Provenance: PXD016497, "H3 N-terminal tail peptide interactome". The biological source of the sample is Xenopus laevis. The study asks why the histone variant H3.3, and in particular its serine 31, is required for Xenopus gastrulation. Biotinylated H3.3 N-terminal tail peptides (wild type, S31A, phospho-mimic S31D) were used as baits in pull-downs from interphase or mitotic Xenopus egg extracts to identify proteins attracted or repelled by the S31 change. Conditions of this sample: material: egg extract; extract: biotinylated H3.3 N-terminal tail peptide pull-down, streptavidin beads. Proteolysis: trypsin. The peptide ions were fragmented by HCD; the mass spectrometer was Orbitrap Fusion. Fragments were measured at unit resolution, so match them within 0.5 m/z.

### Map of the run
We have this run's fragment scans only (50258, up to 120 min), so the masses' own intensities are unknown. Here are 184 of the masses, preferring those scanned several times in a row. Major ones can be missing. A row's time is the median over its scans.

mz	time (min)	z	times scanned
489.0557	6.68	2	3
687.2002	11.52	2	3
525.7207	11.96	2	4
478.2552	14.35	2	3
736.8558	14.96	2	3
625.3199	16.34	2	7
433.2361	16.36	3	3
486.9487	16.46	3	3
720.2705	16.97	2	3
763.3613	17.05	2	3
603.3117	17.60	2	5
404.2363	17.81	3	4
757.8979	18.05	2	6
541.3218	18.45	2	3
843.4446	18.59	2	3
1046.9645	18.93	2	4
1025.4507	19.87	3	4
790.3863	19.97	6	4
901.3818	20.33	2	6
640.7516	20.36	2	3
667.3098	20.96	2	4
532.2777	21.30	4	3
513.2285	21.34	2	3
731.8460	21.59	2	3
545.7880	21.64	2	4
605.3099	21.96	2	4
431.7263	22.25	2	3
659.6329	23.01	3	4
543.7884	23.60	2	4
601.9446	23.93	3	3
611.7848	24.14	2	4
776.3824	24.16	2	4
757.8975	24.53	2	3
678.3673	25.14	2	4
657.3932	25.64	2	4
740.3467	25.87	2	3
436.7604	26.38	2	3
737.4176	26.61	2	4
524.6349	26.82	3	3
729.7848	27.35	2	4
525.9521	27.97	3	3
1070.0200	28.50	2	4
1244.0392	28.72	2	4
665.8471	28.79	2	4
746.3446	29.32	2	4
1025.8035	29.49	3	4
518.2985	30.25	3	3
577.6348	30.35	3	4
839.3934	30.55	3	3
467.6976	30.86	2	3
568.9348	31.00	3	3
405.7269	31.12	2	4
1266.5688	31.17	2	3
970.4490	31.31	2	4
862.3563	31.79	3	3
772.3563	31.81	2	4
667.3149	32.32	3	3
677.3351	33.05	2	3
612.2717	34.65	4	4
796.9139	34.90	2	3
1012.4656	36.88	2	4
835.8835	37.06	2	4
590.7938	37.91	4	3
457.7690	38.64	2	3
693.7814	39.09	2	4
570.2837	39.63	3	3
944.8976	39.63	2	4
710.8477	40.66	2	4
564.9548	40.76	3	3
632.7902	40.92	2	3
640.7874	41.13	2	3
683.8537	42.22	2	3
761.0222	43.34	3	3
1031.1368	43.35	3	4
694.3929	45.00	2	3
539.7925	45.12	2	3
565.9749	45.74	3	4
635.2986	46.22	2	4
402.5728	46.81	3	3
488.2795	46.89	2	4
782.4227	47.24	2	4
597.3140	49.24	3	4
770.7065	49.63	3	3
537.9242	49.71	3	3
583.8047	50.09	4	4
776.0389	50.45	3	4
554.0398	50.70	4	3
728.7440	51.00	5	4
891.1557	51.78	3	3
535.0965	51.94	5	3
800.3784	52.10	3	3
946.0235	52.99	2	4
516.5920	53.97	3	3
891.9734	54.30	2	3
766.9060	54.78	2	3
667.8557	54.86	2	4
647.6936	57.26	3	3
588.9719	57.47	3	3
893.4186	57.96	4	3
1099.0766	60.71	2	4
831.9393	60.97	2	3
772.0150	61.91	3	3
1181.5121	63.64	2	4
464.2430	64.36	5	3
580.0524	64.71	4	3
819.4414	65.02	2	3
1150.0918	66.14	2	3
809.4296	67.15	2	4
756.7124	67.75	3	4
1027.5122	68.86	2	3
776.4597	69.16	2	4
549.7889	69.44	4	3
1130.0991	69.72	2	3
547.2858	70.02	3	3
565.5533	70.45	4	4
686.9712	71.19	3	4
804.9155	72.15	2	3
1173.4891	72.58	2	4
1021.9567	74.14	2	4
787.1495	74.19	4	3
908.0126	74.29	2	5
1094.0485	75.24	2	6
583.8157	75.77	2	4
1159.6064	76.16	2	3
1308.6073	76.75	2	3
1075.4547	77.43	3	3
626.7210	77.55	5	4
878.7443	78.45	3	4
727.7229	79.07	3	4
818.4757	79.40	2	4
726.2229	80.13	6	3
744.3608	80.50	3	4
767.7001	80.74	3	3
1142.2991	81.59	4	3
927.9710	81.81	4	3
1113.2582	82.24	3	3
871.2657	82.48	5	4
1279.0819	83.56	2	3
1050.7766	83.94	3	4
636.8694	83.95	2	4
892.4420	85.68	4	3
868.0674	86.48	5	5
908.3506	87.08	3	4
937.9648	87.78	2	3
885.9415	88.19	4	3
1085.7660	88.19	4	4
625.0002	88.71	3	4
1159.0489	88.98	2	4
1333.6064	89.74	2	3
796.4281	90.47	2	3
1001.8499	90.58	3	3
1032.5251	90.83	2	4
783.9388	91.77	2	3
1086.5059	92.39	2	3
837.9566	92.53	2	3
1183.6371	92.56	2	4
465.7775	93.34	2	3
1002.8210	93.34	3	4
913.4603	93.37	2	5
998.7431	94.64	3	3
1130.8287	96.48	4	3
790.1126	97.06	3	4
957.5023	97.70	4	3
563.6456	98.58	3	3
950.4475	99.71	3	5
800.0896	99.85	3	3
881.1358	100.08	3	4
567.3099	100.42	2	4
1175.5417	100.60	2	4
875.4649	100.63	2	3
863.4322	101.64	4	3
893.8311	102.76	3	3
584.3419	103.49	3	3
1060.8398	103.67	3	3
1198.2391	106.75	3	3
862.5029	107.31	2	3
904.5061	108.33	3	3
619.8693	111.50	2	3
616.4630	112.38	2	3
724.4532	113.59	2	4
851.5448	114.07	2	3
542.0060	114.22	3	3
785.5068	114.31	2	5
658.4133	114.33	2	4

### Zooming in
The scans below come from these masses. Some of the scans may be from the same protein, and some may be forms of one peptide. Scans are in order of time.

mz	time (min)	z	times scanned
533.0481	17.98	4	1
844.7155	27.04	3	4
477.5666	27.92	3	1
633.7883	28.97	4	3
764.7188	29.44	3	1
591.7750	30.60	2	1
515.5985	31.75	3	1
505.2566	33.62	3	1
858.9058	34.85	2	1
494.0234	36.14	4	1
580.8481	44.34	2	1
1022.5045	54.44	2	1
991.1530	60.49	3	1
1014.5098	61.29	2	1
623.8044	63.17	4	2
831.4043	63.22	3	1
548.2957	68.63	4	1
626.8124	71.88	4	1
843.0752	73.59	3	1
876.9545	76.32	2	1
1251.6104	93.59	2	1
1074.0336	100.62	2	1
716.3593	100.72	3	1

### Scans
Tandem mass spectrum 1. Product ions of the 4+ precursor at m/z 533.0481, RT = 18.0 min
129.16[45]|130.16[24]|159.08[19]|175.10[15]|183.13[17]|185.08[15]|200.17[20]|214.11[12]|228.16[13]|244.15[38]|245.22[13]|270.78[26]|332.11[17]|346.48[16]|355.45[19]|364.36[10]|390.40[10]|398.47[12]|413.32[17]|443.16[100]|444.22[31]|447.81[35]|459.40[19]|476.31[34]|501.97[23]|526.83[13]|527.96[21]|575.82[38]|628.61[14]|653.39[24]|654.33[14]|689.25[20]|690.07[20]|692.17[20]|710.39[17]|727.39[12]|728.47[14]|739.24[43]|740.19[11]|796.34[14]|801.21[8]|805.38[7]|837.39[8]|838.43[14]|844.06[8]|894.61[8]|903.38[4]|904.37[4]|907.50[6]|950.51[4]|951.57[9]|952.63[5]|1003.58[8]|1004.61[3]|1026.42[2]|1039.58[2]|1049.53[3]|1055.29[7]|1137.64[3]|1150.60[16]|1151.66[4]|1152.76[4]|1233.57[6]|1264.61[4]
Proposed peptide: RTGQPLVNIFTDKETGKPK (confidence 0.90)
Source protein: RNA-binding protein EWS isoform X1 (ewsr1.S, A0A8J0V6B1)
Ion assignments: 129.16 a1+ or y1-H2O+ | 244.15 y2+ | 270.78 b5++ | 443.16 b4+ | 444.22 b4+ isotope | 575.82 y10++ | 653.39 b6+ | 689.25 y12++ | 727.39 b13-NH3++ or b13-H2O++ | 739.24 y13++ | 838.43 a8+ | 844.06 y15++ | 1003.58 y9+ | 1004.61 y9+ isotope | 1150.60 y10+ | 1151.66 y10+ isotope

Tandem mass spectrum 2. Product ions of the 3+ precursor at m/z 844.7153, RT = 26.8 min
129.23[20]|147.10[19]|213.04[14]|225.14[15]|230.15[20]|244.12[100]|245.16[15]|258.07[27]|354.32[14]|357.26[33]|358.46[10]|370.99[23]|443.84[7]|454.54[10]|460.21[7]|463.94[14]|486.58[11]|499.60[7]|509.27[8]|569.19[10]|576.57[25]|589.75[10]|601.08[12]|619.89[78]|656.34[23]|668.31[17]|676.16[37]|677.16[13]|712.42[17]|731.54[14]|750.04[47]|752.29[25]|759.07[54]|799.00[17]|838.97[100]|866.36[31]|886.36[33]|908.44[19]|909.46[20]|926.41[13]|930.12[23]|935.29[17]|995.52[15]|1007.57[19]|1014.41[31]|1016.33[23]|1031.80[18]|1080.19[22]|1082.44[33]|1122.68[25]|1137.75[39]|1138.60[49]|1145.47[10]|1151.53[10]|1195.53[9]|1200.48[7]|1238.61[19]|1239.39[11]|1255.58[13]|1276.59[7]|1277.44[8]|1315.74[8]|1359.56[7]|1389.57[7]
Proposed peptide: EVKELYCYFCCHSNVEVHTTK (confidence 0.90)
Source protein: Glycosyltransferase family 92 protein (XB5947713.L, A0A1L8F5Z1)
Ion assignments: 129.23 y1-H2O+ | 147.10 y1+ | 230.15 y2-H2O+ | 244.12 b4++ or y4++ | 357.26 b3+ | 576.57 y10++ | 838.97 prec-H2O+++ | 886.36 y15++ | 909.46 y8-H2O+ | 1014.41 y9+ | 1151.53 y10+

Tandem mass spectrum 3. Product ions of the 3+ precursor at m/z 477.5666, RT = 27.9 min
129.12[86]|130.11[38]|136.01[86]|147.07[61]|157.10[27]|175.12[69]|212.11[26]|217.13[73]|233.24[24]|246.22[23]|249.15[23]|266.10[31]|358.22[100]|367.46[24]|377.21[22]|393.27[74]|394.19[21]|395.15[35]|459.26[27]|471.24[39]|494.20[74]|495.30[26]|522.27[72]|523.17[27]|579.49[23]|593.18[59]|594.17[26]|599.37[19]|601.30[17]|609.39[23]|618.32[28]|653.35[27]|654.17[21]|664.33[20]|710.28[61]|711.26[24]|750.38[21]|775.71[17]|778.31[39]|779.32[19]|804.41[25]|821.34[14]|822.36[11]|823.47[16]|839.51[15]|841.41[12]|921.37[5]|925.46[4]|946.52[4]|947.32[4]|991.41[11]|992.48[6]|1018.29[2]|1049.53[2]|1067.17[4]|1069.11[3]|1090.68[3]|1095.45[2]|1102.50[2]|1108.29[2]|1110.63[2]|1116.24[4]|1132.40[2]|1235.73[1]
Proposed peptide: HQEVVANMEFAR (confidence 0.99)
Source protein: a variant or close relative of Uncharacterized protein LOC100653491 (caprin1.L, B7ZQZ7)
Ion assignments: 157.10 y1-H2O+ | 175.12 y1+ | 246.22 y2+ | 249.15 b2-NH3+ | 266.10 b2+ | 377.21 b3-H2O+ | 393.27 y3+ | 394.19 y3+ isotope | 395.15 b3+ | 494.20 b4+ | 495.30 b4+ isotope | 522.27 y4+ | 523.17 y4+ isotope | 593.18 b10++ or b5+ | 653.35 y5+ | 664.33 b6+ | 750.38 a7+ or y6-NH3+ | 778.31 b7+ | 779.32 b7+ isotope | 821.34 y7-NH3+

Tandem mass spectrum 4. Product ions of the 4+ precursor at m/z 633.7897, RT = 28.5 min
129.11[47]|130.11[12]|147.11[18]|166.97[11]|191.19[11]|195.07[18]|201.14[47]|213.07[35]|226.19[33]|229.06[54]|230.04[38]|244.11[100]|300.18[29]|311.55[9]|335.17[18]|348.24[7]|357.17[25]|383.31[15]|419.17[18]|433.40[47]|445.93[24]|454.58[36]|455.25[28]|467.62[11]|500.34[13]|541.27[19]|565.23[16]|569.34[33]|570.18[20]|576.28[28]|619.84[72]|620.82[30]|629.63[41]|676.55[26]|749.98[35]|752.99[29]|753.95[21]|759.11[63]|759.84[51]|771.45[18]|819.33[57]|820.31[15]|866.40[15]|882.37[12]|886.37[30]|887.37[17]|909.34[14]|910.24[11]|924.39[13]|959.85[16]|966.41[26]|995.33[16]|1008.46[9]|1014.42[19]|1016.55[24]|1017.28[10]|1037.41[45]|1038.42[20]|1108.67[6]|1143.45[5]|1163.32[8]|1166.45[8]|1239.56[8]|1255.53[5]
Same neutral mass as scan 2, at another charge, but 2 min later. Shared peaks include that scan's b3+, y1+, y9+, y10++ and y15++.
Proposed peptide: EVKELYCYFCCHSNVEVHTTK (confidence 0.98)
Source protein: Glycosyltransferase family 92 protein (XB5947713.L, A0A1L8F5Z1)
Ion assignments: 129.11 y1-H2O+ | 147.11 y1+ | 201.14 a2+ | 229.06 b2+ | 244.11 b4++ or y4++ | 300.18 b5++ | 357.17 b3+ | 419.17 y11+++ | 433.40 b7++ | 576.28 y10++ | 629.63 prec-H2O++++ | 752.99 y13++ | 759.84 b12++ | 886.37 y15++ | 1014.42 y9+

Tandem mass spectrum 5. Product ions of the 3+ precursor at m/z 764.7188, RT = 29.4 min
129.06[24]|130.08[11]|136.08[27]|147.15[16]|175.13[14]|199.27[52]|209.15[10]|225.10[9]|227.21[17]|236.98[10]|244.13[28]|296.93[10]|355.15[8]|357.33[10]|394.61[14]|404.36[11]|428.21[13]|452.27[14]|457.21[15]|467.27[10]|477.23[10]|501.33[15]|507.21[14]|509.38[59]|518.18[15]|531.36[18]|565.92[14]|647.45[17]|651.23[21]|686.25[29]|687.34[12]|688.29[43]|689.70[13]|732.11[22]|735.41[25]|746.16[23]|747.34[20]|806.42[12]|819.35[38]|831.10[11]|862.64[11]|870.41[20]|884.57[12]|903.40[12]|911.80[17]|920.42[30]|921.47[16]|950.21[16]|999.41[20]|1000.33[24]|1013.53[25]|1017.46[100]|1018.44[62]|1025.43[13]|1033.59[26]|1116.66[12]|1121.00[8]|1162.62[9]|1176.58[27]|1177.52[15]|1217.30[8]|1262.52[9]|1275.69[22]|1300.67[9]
Proposed peptide: ILQDAAGSKEYVPTATENEQK (confidence 0.99)
Source protein: ecdysoneless Cell cycle regulator S homeolog isoform X1 (ecd.S, A0A1L8FF12)
Ion assignments: 129.06 y1-H2O+ | 136.08 imm. Y | 147.15 y1+ | 199.27 a2+ | 209.15 b2-H2O+ | 227.21 b2+ | 355.15 b3+ | 452.27 b4-H2O+ | 507.21 b10++ | 509.38 y9++ | 518.18 y4+ | 819.35 y7+ | 884.57 b9+ | 911.80 y17++ | 920.42 y8+ | 921.47 y8+ isotope | 1013.53 b10+ | 1017.46 y9+ | 1018.44 y9+ isotope | 1033.59 y19++ | 1116.66 y10+ | 1176.58 b11+ | 1177.52 b11+ isotope | 1275.69 b12+

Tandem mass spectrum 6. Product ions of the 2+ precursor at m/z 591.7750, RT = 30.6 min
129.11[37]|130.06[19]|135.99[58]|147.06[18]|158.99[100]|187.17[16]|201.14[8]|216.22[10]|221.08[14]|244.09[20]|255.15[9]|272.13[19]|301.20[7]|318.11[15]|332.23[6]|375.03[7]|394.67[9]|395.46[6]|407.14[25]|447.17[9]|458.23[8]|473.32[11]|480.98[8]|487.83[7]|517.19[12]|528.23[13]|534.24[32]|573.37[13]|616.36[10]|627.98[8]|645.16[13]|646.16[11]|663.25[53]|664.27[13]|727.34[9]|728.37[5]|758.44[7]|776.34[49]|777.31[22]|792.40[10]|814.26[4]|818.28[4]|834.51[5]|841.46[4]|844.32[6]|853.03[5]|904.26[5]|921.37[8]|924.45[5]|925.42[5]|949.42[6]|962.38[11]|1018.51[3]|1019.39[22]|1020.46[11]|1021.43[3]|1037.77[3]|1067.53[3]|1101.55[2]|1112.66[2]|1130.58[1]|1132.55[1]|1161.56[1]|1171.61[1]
Proposed peptide: YGWIESENGK (confidence 0.99)
Source protein: Eukaryotic translation initiation factor 3 subunit K (eif3k, Q6GNI4)
Ion assignments: 129.11 y1-H2O+ | 147.06 y1+ | 158.99 imm. W | 221.08 b2+ | 301.20 y3-NH3+ | 318.11 y3+ | 332.23 y6++ | 407.14 b3+ | 447.17 y4+ | 517.19 y5-NH3+ | 534.24 y5+ | 645.16 y6-H2O+ | 663.25 y6+ | 664.27 y6+ isotope | 758.44 y7-H2O+ | 776.34 y7+ | 777.31 y7+ isotope | 962.38 y8+ | 1018.51 b9-H2O+ | 1019.39 y9+ | 1020.46 y9+ isotope

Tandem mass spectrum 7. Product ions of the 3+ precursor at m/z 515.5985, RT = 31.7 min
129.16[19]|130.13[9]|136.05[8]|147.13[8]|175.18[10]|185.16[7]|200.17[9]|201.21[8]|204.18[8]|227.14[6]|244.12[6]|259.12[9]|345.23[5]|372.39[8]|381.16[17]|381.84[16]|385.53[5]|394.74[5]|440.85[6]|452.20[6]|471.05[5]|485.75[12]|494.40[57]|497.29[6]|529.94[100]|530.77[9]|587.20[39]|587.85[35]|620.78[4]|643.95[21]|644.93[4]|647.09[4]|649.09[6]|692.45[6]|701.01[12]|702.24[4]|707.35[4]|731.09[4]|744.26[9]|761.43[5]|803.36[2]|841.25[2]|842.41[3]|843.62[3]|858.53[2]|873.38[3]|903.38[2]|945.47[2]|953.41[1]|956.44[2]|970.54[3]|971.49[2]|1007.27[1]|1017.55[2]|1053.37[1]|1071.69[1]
Proposed peptide: GSNLDAPEPYRLGR (confidence 0.99)
Source protein: DNA (cytosine-5)-methyltransferase (dnmt1, Q6GQH0)
Ion assignments: 136.05 imm. Y | 175.18 y1+ | 259.12 b3+ | 345.23 y3+ | 372.39 b4+ | 381.16 y6++ | 485.75 y8-H2O++ or y8-NH3++ | 494.40 y8++ | 529.94 y9++ | 587.20 y10++ | 643.95 y11++ | 701.01 y12++ | 744.26 y13++ | 761.43 y6+ | 970.54 y8-NH3+ | 971.49 y8-NH3+ isotope

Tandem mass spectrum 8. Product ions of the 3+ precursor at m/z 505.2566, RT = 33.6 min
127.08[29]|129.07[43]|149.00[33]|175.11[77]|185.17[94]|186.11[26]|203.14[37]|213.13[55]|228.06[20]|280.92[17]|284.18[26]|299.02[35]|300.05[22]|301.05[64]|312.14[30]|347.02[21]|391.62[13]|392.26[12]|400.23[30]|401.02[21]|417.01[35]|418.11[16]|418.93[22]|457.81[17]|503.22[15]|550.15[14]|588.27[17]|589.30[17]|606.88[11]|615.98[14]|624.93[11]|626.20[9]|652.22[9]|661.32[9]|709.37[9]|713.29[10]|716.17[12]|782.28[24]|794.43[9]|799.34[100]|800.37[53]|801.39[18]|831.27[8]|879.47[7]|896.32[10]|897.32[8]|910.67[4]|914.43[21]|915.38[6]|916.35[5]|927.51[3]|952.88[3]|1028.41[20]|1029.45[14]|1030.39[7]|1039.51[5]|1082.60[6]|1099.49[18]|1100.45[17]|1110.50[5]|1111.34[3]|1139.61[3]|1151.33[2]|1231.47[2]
Proposed peptide: VLAMANDPNYLHR (confidence 0.99)
Source protein: Uncharacterized protein (XELAEV_18035488mg, A0A974CG04)
Ion assignments: 175.11 y1+ | 185.17 a2+ | 213.13 b2+ | 284.18 b3+ | 301.05 b6++ | 312.14 y2+ | 400.23 y6++ | 457.81 y7++ | 550.15 y9++ | 588.27 y4+ | 606.88 y10-H2O++ | 615.98 y10++ | 661.32 b12-H2O++ | 799.34 y6+ | 800.37 y6+ isotope | 914.43 y7+ | 915.38 y7+ isotope | 1028.41 y8+ | 1029.45 y8+ isotope | 1099.49 y9+

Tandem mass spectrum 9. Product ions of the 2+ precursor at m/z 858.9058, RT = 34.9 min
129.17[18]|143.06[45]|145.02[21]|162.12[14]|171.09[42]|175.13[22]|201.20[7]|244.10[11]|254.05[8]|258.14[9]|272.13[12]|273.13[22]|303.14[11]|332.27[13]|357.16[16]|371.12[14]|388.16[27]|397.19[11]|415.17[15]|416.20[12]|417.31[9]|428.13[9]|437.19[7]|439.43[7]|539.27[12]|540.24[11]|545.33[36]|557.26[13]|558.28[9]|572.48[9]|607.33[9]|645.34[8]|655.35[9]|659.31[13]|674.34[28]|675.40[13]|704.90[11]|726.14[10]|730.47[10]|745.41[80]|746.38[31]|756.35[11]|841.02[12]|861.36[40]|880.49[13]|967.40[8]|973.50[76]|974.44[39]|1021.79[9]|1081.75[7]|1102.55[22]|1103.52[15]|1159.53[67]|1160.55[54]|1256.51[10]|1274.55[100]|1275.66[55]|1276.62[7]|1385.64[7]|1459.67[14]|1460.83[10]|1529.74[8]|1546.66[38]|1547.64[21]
Proposed peptide: AVSGQDGEIDAEELQR (confidence 0.99)
Source protein: Grancalcin L homeolog (gca.L, Q6GPL6)
Ion assignments: 143.06 a2+ | 171.09 b2+ | 175.13 y1+ | 258.14 b3+ | 303.14 y2+ | 415.17 a5+ | 545.33 y4+ | 558.28 b6+ | 674.34 y5+ | 675.40 y5+ isotope | 730.47 y13++ | 745.41 y6+ | 746.38 y6+ isotope | 973.50 y8+ | 974.44 y8+ isotope | 1102.55 y9+ | 1103.52 y9+ isotope | 1159.53 y10+ | 1160.55 y10+ isotope | 1256.51 y11-H2O+ | 1274.55 y11+ | 1275.66 y11+ isotope | 1385.64 y12-NH3+ | 1459.67 y13+ | 1460.83 y13+ isotope | 1529.74 y14-NH3+ | 1546.66 y14+ | 1547.64 y14+ isotope

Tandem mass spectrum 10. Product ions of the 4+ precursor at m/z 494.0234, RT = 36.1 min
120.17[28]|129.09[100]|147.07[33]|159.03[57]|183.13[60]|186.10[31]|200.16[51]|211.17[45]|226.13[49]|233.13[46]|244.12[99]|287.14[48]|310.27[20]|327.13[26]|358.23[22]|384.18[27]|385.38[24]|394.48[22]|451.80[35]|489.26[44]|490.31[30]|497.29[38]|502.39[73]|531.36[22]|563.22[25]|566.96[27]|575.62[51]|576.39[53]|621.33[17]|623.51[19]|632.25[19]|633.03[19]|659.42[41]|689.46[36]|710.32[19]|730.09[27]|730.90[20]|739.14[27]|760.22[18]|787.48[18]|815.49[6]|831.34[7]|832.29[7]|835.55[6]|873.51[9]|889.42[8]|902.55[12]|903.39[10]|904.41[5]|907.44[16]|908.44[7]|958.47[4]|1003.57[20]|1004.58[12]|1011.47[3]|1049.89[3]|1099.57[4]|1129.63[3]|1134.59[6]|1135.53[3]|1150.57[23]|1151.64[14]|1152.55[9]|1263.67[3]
Compared with scan 1, this peptide measures about 156.10 Da lighter. Recurring here: scan 1's y2+, y9+, y10+, y10++, y12++ and y13++. Moved by the same mass: that scan's b4+ to 287.14 (b3+ here), b6+ to 497.29 (b5+ here).
Proposed peptide: TGQPLVNIFTDKETGKPK (confidence 0.99)
Source protein: RNA-binding protein EWS isoform X1 (ewsr1.S, A0A8J0V6B1)
Ion assignments: 120.17 imm. F | 129.09 y1-H2O+ | 147.07 y1+ | 159.03 b2+ | 226.13 y2-H2O+ | 244.12 y2+ | 287.14 b3+ | 384.18 b4+ | 394.48 y7++ | 451.80 y8++ | 497.29 b5+ | 502.39 y9++ | 563.22 y15+++ | 566.96 y10-H2O++ | 575.62 y10++ | 623.51 y11-H2O++ | 632.25 y11++ | 659.42 y6+ | 689.46 y12++ | 710.32 b7+ | 730.09 y13-H2O++ | 739.14 y13++ | 787.48 y7+ | 902.55 y8+ | 1003.57 y9+ | 1004.58 y9+ isotope | 1150.57 y10+ | 1151.64 y10+ isotope | 1263.67 y11+

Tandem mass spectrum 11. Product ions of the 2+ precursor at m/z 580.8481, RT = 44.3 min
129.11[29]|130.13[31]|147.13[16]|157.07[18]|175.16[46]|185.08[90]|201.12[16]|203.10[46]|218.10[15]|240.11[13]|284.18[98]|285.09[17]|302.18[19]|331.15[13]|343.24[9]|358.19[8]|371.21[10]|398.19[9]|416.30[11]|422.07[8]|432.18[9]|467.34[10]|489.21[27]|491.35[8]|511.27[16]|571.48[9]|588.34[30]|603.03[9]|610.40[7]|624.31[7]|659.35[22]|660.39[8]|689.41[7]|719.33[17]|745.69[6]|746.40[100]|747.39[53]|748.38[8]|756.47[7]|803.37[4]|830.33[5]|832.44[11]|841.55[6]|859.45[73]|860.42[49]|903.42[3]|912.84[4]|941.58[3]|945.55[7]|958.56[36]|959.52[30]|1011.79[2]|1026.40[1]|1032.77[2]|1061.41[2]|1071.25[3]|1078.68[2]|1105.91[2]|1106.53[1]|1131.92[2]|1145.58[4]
Proposed peptide: TTVISAVGTIAK (confidence 0.99)
Source protein: SAP30-binding protein isoform X1 (sap30bp.S, A0A8J0U2T9)
Ion assignments: 129.11 y1-H2O+ | 147.13 y1+ | 175.16 a2+ | 185.08 b2-H2O+ | 201.12 y2-NH3+ | 203.10 b2+ | 218.10 y2+ | 284.18 b3-H2O+ | 302.18 b3+ | 331.15 y3+ | 398.19 b4-NH3+ | 432.18 y4+ | 489.21 y5+ | 588.34 y6+ | 659.35 y7+ | 660.39 y7+ isotope | 746.40 y8+ | 747.39 y8+ isotope | 830.33 b9+ | 841.55 y9-H2O+ | 859.45 y9+ | 860.42 y9+ isotope | 941.58 y10-NH3+ | 958.56 y10+

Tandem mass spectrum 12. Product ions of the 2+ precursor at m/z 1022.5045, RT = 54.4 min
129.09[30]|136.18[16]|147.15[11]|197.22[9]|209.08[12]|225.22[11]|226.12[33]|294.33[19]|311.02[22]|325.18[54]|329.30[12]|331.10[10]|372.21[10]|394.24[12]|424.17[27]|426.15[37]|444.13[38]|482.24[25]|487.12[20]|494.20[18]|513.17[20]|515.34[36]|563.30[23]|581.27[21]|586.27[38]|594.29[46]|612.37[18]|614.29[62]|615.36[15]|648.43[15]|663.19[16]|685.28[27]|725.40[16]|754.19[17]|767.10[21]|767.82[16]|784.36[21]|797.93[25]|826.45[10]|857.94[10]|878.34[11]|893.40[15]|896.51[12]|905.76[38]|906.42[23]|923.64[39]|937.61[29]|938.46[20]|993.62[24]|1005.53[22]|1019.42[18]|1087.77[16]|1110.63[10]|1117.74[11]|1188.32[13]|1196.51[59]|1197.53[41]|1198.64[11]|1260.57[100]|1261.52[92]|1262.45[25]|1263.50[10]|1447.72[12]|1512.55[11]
Proposed peptide: AVPGSSDAVPGIGNIQSEAM(ox)K (confidence 0.99)
Source protein: Uncharacterized protein LOC100653491 (caprin1.L, B7ZQZ7)
Ion assignments: 129.09 y1-H2O+ | 147.15 y1+ | 325.18 b4+ | 394.24 b5-H2O+ | 482.24 b6-NH3+ | 494.20 y4+ | 563.30 y5-H2O+ | 581.27 y5+ | 586.27 a7+ | 614.29 b7+ | 615.36 b7+ isotope | 685.28 b8+ | 784.36 b9+ | 937.61 y19++ | 938.46 b11+ | 1260.57 y12+ | 1261.52 y12+ isotope

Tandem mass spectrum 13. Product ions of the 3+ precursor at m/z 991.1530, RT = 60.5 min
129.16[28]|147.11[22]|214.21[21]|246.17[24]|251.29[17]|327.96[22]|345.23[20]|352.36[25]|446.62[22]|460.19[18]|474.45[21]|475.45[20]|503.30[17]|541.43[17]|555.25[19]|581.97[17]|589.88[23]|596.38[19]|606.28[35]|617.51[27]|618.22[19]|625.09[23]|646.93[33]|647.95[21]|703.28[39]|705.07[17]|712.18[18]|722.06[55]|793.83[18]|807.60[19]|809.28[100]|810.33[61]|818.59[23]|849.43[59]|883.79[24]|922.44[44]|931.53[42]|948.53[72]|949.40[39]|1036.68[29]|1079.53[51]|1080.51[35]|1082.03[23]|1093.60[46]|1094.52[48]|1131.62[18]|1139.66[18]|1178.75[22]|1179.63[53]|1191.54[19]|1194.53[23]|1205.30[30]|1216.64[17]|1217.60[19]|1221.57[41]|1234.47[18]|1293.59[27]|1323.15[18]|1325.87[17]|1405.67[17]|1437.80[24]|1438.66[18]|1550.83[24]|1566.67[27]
Proposed peptide: LHQNLNEVMVNLESEQGNLSTNSSSVK (confidence 0.99)
Source protein: Myc box-dependent-interacting protein 1 (bin1.S, A0A8J1LVQ7)
Ion assignments: 129.16 y1-H2O+ | 147.11 y1+ | 246.17 y2+ | 589.88 b10++ | 606.28 b5+ | 646.93 b11++ | 703.28 b12++ or b6-NH3+ | 809.28 y8+ | 810.33 y8+ isotope | 849.43 b7+ | 922.44 y9+ | 948.53 b8+ | 949.40 b8+ isotope | 1079.53 b9+ | 1080.51 b9+ isotope | 1082.03 b19++ | 1093.60 y11+ | 1221.57 y12+ | 1405.67 b12+ | 1437.80 y14+ | 1438.66 y14+ isotope | 1566.67 y15+

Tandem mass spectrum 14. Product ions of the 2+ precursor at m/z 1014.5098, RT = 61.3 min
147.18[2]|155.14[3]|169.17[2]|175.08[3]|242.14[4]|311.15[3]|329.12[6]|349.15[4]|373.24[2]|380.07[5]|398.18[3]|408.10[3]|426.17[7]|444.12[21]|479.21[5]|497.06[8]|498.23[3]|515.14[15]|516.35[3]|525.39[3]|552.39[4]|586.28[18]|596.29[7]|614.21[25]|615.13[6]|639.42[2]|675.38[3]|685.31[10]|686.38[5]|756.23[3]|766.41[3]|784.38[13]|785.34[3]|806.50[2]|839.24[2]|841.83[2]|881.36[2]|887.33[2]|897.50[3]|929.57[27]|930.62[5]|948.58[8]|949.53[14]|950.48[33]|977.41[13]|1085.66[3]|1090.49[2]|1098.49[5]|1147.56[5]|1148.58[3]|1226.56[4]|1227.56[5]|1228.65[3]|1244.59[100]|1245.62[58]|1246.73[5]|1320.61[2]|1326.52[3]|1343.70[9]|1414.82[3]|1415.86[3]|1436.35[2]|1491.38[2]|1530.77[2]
Against scan 12, this peptide measures about 15.99 Da lighter. The peaks in common include that scan's b7+, b8+, b9+ and y1+. Shifted by that mass, divided by the ion's charge: scan 12's y12+ to 1244.59, y19++ to 929.57.
Proposed peptide: AVPGSSDAVPGIGNIQSEAMK (confidence 0.99)
Source protein: Uncharacterized protein LOC100653491 (caprin1.L, B7ZQZ7)
Ion assignments: 147.18 y1+ | 349.15 y3+ | 586.28 a7+ | 596.29 b7-H2O+ | 614.21 b7+ | 615.13 b7+ isotope | 675.38 y6-H2O+ | 685.31 b8+ | 686.38 b8+ isotope | 766.41 b9-H2O+ | 784.38 b9+ | 785.34 b9+ isotope | 806.50 y7+ | 881.36 b10+ | 929.57 y19++ | 977.41 y9+ | 1147.56 y11+ | 1148.58 y11+ isotope | 1226.56 y12-H2O+ | 1227.56 y12-NH3+ | 1228.65 y12-NH3+ isotope | 1244.59 y12+ | 1245.62 y12+ isotope | 1343.70 y13+ | 1414.82 y14+

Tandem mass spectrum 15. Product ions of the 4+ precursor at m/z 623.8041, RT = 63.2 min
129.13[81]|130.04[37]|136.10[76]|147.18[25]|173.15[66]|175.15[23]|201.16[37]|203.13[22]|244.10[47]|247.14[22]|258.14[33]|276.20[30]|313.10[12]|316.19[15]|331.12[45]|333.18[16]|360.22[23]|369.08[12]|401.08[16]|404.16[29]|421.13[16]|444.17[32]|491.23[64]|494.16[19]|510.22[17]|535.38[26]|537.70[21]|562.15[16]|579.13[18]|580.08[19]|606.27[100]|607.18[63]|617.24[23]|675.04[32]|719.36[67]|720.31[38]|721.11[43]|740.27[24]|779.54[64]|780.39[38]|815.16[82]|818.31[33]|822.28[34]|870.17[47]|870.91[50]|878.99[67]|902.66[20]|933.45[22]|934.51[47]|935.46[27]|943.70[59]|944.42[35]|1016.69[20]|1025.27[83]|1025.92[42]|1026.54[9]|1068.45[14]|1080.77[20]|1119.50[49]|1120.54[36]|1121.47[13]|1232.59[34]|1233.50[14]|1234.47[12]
Proposed peptide: LSDQYEQASTHLWDVLDSKEK (confidence 0.99)
Source protein: Uncharacterized protein LOC100653491 (caprin1.L, B7ZQZ7)
Ion assignments: 129.13 y1-H2O+ | 136.10 imm. Y | 147.18 y1+ | 173.15 a2+ | 201.16 b2+ | 276.20 y2+ | 316.19 b3+ | 360.22 y6++ | 404.16 y3+ | 444.17 b4+ | 491.23 y4+ | 562.15 b10++ | 606.27 y5+ | 617.24 y10++ | 719.36 y6+ | 720.31 y6+ isotope | 779.54 y13++ | 815.16 y14++ | 818.31 y7+ | 878.99 y15++ | 933.45 y8+ | 943.70 y16++ | 944.42 b16++ | 1025.27 y17++ | 1119.50 y9+ | 1120.54 y9+ isotope | 1232.59 y10+ | 1233.50 y10+ isotope

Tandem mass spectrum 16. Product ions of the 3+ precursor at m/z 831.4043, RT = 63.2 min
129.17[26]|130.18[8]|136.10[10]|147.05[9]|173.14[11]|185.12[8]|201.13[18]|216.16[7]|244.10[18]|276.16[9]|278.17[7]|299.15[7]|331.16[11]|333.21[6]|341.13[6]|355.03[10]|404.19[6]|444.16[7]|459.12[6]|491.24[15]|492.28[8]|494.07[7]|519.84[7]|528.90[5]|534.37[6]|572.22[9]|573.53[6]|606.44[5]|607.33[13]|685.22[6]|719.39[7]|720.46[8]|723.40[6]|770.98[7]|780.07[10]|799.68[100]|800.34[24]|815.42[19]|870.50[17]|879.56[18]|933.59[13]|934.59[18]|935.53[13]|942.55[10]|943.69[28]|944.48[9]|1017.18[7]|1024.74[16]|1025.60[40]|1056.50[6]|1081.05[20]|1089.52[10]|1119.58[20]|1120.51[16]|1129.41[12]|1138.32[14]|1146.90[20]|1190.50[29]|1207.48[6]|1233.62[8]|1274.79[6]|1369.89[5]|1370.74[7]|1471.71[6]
The same neutral mass as scan 15, in a different charge state and at about the same time. The peaks in common include scan 15's y2+, y3+, y4+, y5+, y6+, y8+, y9+ and y16++.
Proposed peptide: LSDQYEQASTHLWDVLDSKEK (confidence 0.99)
Source protein: Uncharacterized protein LOC100653491 (caprin1.L, B7ZQZ7)
Ion assignments: 129.17 y1-H2O+ | 136.10 imm. Y | 147.05 y1+ | 173.14 a2+ | 201.13 b2+ | 276.16 y2+ | 404.19 y3+ | 444.16 b4+ | 491.24 y4+ | 606.44 y5+ | 607.33 b5+ | 719.39 y6+ | 933.59 y8+ | 934.59 y16-H2O++ | 943.69 y16++ | 1089.52 y18++ | 1119.58 y9+ | 1120.51 y9+ isotope | 1146.90 y19++ | 1190.50 y20++ | 1369.89 y11+

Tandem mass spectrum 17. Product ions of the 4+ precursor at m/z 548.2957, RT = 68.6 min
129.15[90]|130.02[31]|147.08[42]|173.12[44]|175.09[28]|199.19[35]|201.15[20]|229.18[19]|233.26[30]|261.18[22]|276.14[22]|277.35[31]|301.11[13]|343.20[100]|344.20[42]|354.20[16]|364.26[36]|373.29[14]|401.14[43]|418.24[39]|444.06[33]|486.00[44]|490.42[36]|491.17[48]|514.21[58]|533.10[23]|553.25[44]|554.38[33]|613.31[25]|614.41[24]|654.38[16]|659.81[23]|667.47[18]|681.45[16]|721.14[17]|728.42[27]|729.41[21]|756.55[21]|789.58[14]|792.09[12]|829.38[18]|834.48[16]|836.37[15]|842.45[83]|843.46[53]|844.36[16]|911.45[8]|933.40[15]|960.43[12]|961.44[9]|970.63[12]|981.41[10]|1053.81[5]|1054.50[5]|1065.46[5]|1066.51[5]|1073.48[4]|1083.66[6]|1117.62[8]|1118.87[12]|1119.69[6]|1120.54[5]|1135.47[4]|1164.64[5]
Proposed peptide: REDIVDTMIFKPSDVAVVR (confidence 0.99)
Source protein: a variant or close relative of Ataxin-2-like protein isoform X1 (atxn2l.L, A0A8J1LST8)
Ion assignments: 129.15 a1+ | 175.09 y1+ | 201.15 b3++ | 401.14 b3+ | 486.00 y9++ | 514.21 b4+ | 613.31 b5+ | 681.45 y12++ | 728.42 b6+ or y7-NH3+ | 789.58 y14++ | 829.38 b7+ | 842.45 y8+ | 843.46 y8+ isotope | 960.43 b8+ | 961.44 b8+ isotope | 970.63 y9+ | 1073.48 b9+ | 1117.62 y10+

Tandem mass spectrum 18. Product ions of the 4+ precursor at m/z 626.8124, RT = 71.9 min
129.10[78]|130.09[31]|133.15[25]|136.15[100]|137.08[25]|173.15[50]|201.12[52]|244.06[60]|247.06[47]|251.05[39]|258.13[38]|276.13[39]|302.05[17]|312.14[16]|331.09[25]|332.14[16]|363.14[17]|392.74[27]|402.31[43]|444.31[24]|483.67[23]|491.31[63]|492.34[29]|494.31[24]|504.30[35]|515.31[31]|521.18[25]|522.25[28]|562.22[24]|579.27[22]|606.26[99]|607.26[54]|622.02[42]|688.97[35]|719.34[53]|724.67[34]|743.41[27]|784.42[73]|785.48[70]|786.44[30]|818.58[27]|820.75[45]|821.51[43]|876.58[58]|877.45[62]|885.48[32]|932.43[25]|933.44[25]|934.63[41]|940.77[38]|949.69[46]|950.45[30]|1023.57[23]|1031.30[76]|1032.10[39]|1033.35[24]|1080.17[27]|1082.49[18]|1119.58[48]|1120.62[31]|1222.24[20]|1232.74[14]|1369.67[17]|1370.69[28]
Proposed peptide: LSDQYEQASIHLWDVLDSKEK (confidence 0.99)
Source protein: a variant or close relative of Uncharacterized protein LOC100653491 (caprin1.L, B7ZQZ7)
Ion assignments: 129.10 y1-H2O+ | 136.15 imm. Y | 173.15 a2+ | 201.12 b2+ | 276.13 y2+ | 444.31 b4+ | 491.31 y4+ | 579.27 a5+ | 606.26 y5+ | 719.34 y6+ | 818.58 y7+ | 820.75 y14++ | 933.44 y8+ | 949.69 y16++ | 1031.30 y17++ | 1119.58 y9+ | 1120.62 y9+ isotope | 1232.74 y10+ | 1369.67 y11+

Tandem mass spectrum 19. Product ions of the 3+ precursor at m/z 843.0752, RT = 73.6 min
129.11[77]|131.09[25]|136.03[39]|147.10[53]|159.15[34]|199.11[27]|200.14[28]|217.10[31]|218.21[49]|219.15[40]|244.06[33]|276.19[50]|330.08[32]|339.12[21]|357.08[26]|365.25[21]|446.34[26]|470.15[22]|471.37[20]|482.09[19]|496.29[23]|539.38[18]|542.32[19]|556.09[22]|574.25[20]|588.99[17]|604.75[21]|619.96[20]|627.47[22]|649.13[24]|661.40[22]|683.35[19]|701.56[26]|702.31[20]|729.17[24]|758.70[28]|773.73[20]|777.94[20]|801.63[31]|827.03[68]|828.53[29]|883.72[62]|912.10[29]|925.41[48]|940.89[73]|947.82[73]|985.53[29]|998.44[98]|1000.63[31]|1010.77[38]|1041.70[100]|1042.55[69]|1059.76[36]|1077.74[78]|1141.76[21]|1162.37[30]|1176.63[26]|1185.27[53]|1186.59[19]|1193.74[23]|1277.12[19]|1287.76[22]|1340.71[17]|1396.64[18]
Proposed peptide: ASSEASTQLSYASTGREFAAFFAK (confidence 0.99)
Source protein: Exocyst complex component Sec8 (LOC779032, Q52KN6)
Ion assignments: 129.11 y1-H2O+ | 131.09 a2+ | 136.03 imm. Y | 147.10 y1+ | 159.15 b2+ | 200.14 y2-H2O+ | 218.21 y2+ | 357.08 b4-H2O+ | 365.25 y3+ | 446.34 b5+ | 801.63 y7+ | 827.03 y15++ | 883.72 y16++ | 947.82 y17++ | 998.44 y18++ | 1041.70 y19++ | 1141.76 y21++ | 1185.27 y22++

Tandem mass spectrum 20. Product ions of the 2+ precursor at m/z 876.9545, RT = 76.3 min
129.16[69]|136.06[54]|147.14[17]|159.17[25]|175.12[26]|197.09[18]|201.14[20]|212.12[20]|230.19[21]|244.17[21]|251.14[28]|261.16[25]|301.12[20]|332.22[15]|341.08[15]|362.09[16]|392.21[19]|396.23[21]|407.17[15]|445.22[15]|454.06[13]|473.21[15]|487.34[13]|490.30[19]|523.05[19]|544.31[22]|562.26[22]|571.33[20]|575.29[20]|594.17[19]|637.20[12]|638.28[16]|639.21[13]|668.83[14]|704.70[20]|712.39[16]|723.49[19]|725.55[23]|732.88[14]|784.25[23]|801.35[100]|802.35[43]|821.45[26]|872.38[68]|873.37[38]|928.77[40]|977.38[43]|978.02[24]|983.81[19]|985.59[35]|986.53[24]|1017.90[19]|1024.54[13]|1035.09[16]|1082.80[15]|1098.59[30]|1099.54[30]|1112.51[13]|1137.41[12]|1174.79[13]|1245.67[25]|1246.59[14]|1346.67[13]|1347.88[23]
Proposed peptide: FMQTFLLAPEGSVANK (confidence 0.99)
Source protein: GTPase activating protein (SH3 domain) binding protein 1 L homeolog isoform X1 (g3bp1.L, A0A8J0UF42)
Ion assignments: 129.16 y1-H2O+ | 147.14 y1+ | 251.14 a2+ | 261.16 y2+ | 332.22 y3+ | 407.17 b3+ | 575.29 y6+ | 637.20 b5-H2O+ | 638.28 b5-NH3+ | 801.35 y8+ | 802.35 y8+ isotope | 872.38 y9+ | 873.37 y9+ isotope | 985.59 y10+ | 986.53 y10+ isotope | 1098.59 y11+ | 1245.67 y12+ | 1246.59 y12+ isotope | 1346.67 y13+

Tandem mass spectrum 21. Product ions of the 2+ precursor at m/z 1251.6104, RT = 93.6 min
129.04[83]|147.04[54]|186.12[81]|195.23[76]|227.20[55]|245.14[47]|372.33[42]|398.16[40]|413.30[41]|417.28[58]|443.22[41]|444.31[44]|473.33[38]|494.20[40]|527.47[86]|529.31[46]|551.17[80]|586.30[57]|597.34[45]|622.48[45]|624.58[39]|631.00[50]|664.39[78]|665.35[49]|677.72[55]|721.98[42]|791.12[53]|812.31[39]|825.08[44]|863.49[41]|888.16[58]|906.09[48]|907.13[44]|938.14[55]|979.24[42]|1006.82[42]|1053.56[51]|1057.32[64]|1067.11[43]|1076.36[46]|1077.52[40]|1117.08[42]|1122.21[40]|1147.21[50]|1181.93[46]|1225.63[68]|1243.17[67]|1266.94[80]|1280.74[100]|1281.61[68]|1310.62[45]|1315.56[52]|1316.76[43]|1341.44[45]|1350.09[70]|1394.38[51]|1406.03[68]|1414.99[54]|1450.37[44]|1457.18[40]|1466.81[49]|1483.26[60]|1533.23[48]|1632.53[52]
Proposed peptide: ILSEENSDFSVNLFNQLSTESK isolated at M+1 (confidence 0.90)
Source protein: Serine protease inhibitor A6 (serpina6, Q00387)
Ion assignments: 129.04 y1-H2O+ | 147.04 y1+ | 227.20 b2+ | 443.22 b4+ | 551.17 y5+ | 664.39 y6+ | 1053.56 y9+ | 1280.74 y11+ | 1281.61 y11+ isotope | 1466.81 y13+

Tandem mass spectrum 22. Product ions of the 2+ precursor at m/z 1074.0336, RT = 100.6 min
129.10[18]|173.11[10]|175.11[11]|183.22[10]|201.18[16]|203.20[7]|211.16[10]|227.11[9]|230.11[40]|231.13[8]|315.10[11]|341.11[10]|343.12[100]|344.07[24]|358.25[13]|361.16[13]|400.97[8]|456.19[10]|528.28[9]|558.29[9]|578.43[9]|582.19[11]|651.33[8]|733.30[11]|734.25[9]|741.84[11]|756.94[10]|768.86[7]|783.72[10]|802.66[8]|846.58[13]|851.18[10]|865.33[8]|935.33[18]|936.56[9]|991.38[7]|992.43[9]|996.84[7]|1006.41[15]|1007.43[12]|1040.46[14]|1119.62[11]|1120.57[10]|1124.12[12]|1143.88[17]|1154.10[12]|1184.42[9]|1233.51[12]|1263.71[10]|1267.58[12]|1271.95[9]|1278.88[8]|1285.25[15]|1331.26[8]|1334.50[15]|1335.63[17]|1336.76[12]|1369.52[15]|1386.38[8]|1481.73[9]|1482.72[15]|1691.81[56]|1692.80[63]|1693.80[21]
Proposed peptide: NDLIPLFTNLASDEQDSVR (confidence 0.99)
Source protein: Uncharacterized protein (XELAEV_18035488mg, A0A974CG04)
Ion assignments: 175.11 y1+ | 230.11 b2+ | 315.10 a3+ | 343.12 b3+ | 361.16 y3+ | 456.19 b4+ | 733.30 y6+ | 741.84 y13++ | 846.58 y15++ | 935.33 y8+ | 1006.41 y9+ | 1007.43 y9+ isotope | 1119.62 y10+ | 1233.51 y11+ | 1334.50 y12+ | 1481.73 y13+ | 1691.81 y15+ | 1692.80 y15+ isotope

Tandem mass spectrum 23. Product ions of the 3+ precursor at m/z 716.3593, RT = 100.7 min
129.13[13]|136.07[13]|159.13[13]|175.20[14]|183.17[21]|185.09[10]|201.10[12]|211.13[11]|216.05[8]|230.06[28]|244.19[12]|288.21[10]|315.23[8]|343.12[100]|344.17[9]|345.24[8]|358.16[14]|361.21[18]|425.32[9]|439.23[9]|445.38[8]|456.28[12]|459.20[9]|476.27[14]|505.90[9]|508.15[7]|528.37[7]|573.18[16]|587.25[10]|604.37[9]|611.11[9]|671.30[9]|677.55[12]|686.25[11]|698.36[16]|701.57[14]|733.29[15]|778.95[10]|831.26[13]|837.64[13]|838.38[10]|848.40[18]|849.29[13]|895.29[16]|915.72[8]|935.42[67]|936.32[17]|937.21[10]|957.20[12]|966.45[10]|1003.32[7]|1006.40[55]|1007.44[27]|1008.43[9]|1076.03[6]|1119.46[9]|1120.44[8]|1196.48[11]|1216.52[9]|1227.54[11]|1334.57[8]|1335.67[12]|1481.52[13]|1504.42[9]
Same neutral mass as scan 22, at another charge and at about the same time. Shared peaks include scan 22's b4+, y1+, y3+, y6+, y8+, y9+, y10+ and y12+.
Proposed peptide: NDLIPLFTNLASDEQDSVR (confidence 0.99)
Source protein: Uncharacterized protein (XELAEV_18035488mg, A0A974CG04)
Ion assignments: 175.20 y1+ | 230.06 b2+ | 315.23 a3+ | 343.12 b3+ | 361.21 y3+ | 439.23 b4-NH3+ | 456.28 b4+ | 459.20 y4-NH3+ | 476.27 y4+ | 505.90 b9-H2O++ | 587.25 y5-NH3+ | 604.37 y5+ | 733.29 y6+ | 848.40 y7+ | 935.42 y8+ | 936.32 y8+ isotope | 1006.40 y9+ | 1007.44 y9+ isotope | 1119.46 y10+ | 1120.44 y10+ isotope | 1216.52 y11-NH3+ | 1334.57 y12+

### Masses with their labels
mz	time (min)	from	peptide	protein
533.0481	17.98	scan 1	RTGQPLVNIFTDKETGKPK	ewsr1.S
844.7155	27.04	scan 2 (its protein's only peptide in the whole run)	EVKELYCYFCCHSNVEVHTTK	Glycosyltransferase family 92 protein (A0A1L8F5Z1) (rests on one peptide)
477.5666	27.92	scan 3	HQEVVANMEFAR	a variant or close relative of caprin1.L
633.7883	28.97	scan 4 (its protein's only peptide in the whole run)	EVKELYCYFCCHSNVEVHTTK	Glycosyltransferase family 92 protein (A0A1L8F5Z1) (rests on one peptide)
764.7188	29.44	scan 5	ILQDAAGSKEYVPTATENEQK	ecd.S
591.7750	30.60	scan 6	YGWIESENGK	eif3k
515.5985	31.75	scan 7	GSNLDAPEPYRLGR	dnmt1
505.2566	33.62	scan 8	VLAMANDPNYLHR	Uncharacterized protein (A0A974CG04)
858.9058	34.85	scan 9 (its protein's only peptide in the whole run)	AVSGQDGEIDAEELQR	gca.L (rests on one peptide)
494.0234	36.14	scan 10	TGQPLVNIFTDKETGKPK	ewsr1.S
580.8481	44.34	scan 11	TTVISAVGTIAK	sap30bp.S
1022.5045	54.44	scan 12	AVPGSSDAVPGIGNIQSEAM(ox)K	caprin1.L
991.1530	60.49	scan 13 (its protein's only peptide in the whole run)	LHQNLNEVMVNLESEQGNLSTNSSSVK	bin1.S (rests on one peptide)
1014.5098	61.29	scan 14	AVPGSSDAVPGIGNIQSEAMK	caprin1.L
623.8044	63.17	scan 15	LSDQYEQASTHLWDVLDSKEK	caprin1.L
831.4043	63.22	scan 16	LSDQYEQASTHLWDVLDSKEK	caprin1.L
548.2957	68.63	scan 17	REDIVDTMIFKPSDVAVVR	a variant or close relative of atxn2l.L
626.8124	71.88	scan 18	LSDQYEQASIHLWDVLDSKEK	a variant or close relative of caprin1.L
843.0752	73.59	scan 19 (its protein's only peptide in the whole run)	ASSEASTQLSYASTGREFAAFFAK	Exocyst complex component Sec8 (Q52KN6) (rests on one peptide)
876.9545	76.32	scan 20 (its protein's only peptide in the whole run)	FMQTFLLAPEGSVANK	g3bp1.L (rests on one peptide)
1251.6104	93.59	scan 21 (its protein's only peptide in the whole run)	ILSEENSDFSVNLFNQLSTESK isolated at M+1	serpina6 (rests on one peptide)
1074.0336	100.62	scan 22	NDLIPLFTNLASDEQDSVR	Uncharacterized protein (A0A974CG04)
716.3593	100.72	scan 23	NDLIPLFTNLASDEQDSVR	Uncharacterized protein (A0A974CG04)

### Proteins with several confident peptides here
- Scans 1 and 10: 2 peptides of RNA-binding protein EWS isoform X1 (ewsr1.S, A0A8J0V6B1). These scans cover residues 423-441 of its 672 residues.
- Scans 3, 12, 14, 15, 16 and 18: 4 peptides of Uncharacterized protein LOC100653491 (caprin1.L, B7ZQZ7) or of its close relatives.
- Scans 8, 22 and 23: 2 peptides of Uncharacterized protein (XELAEV_18035488mg, A0A974CG04). These scans cover residues 275-293 and 558-570 of its 661 residues.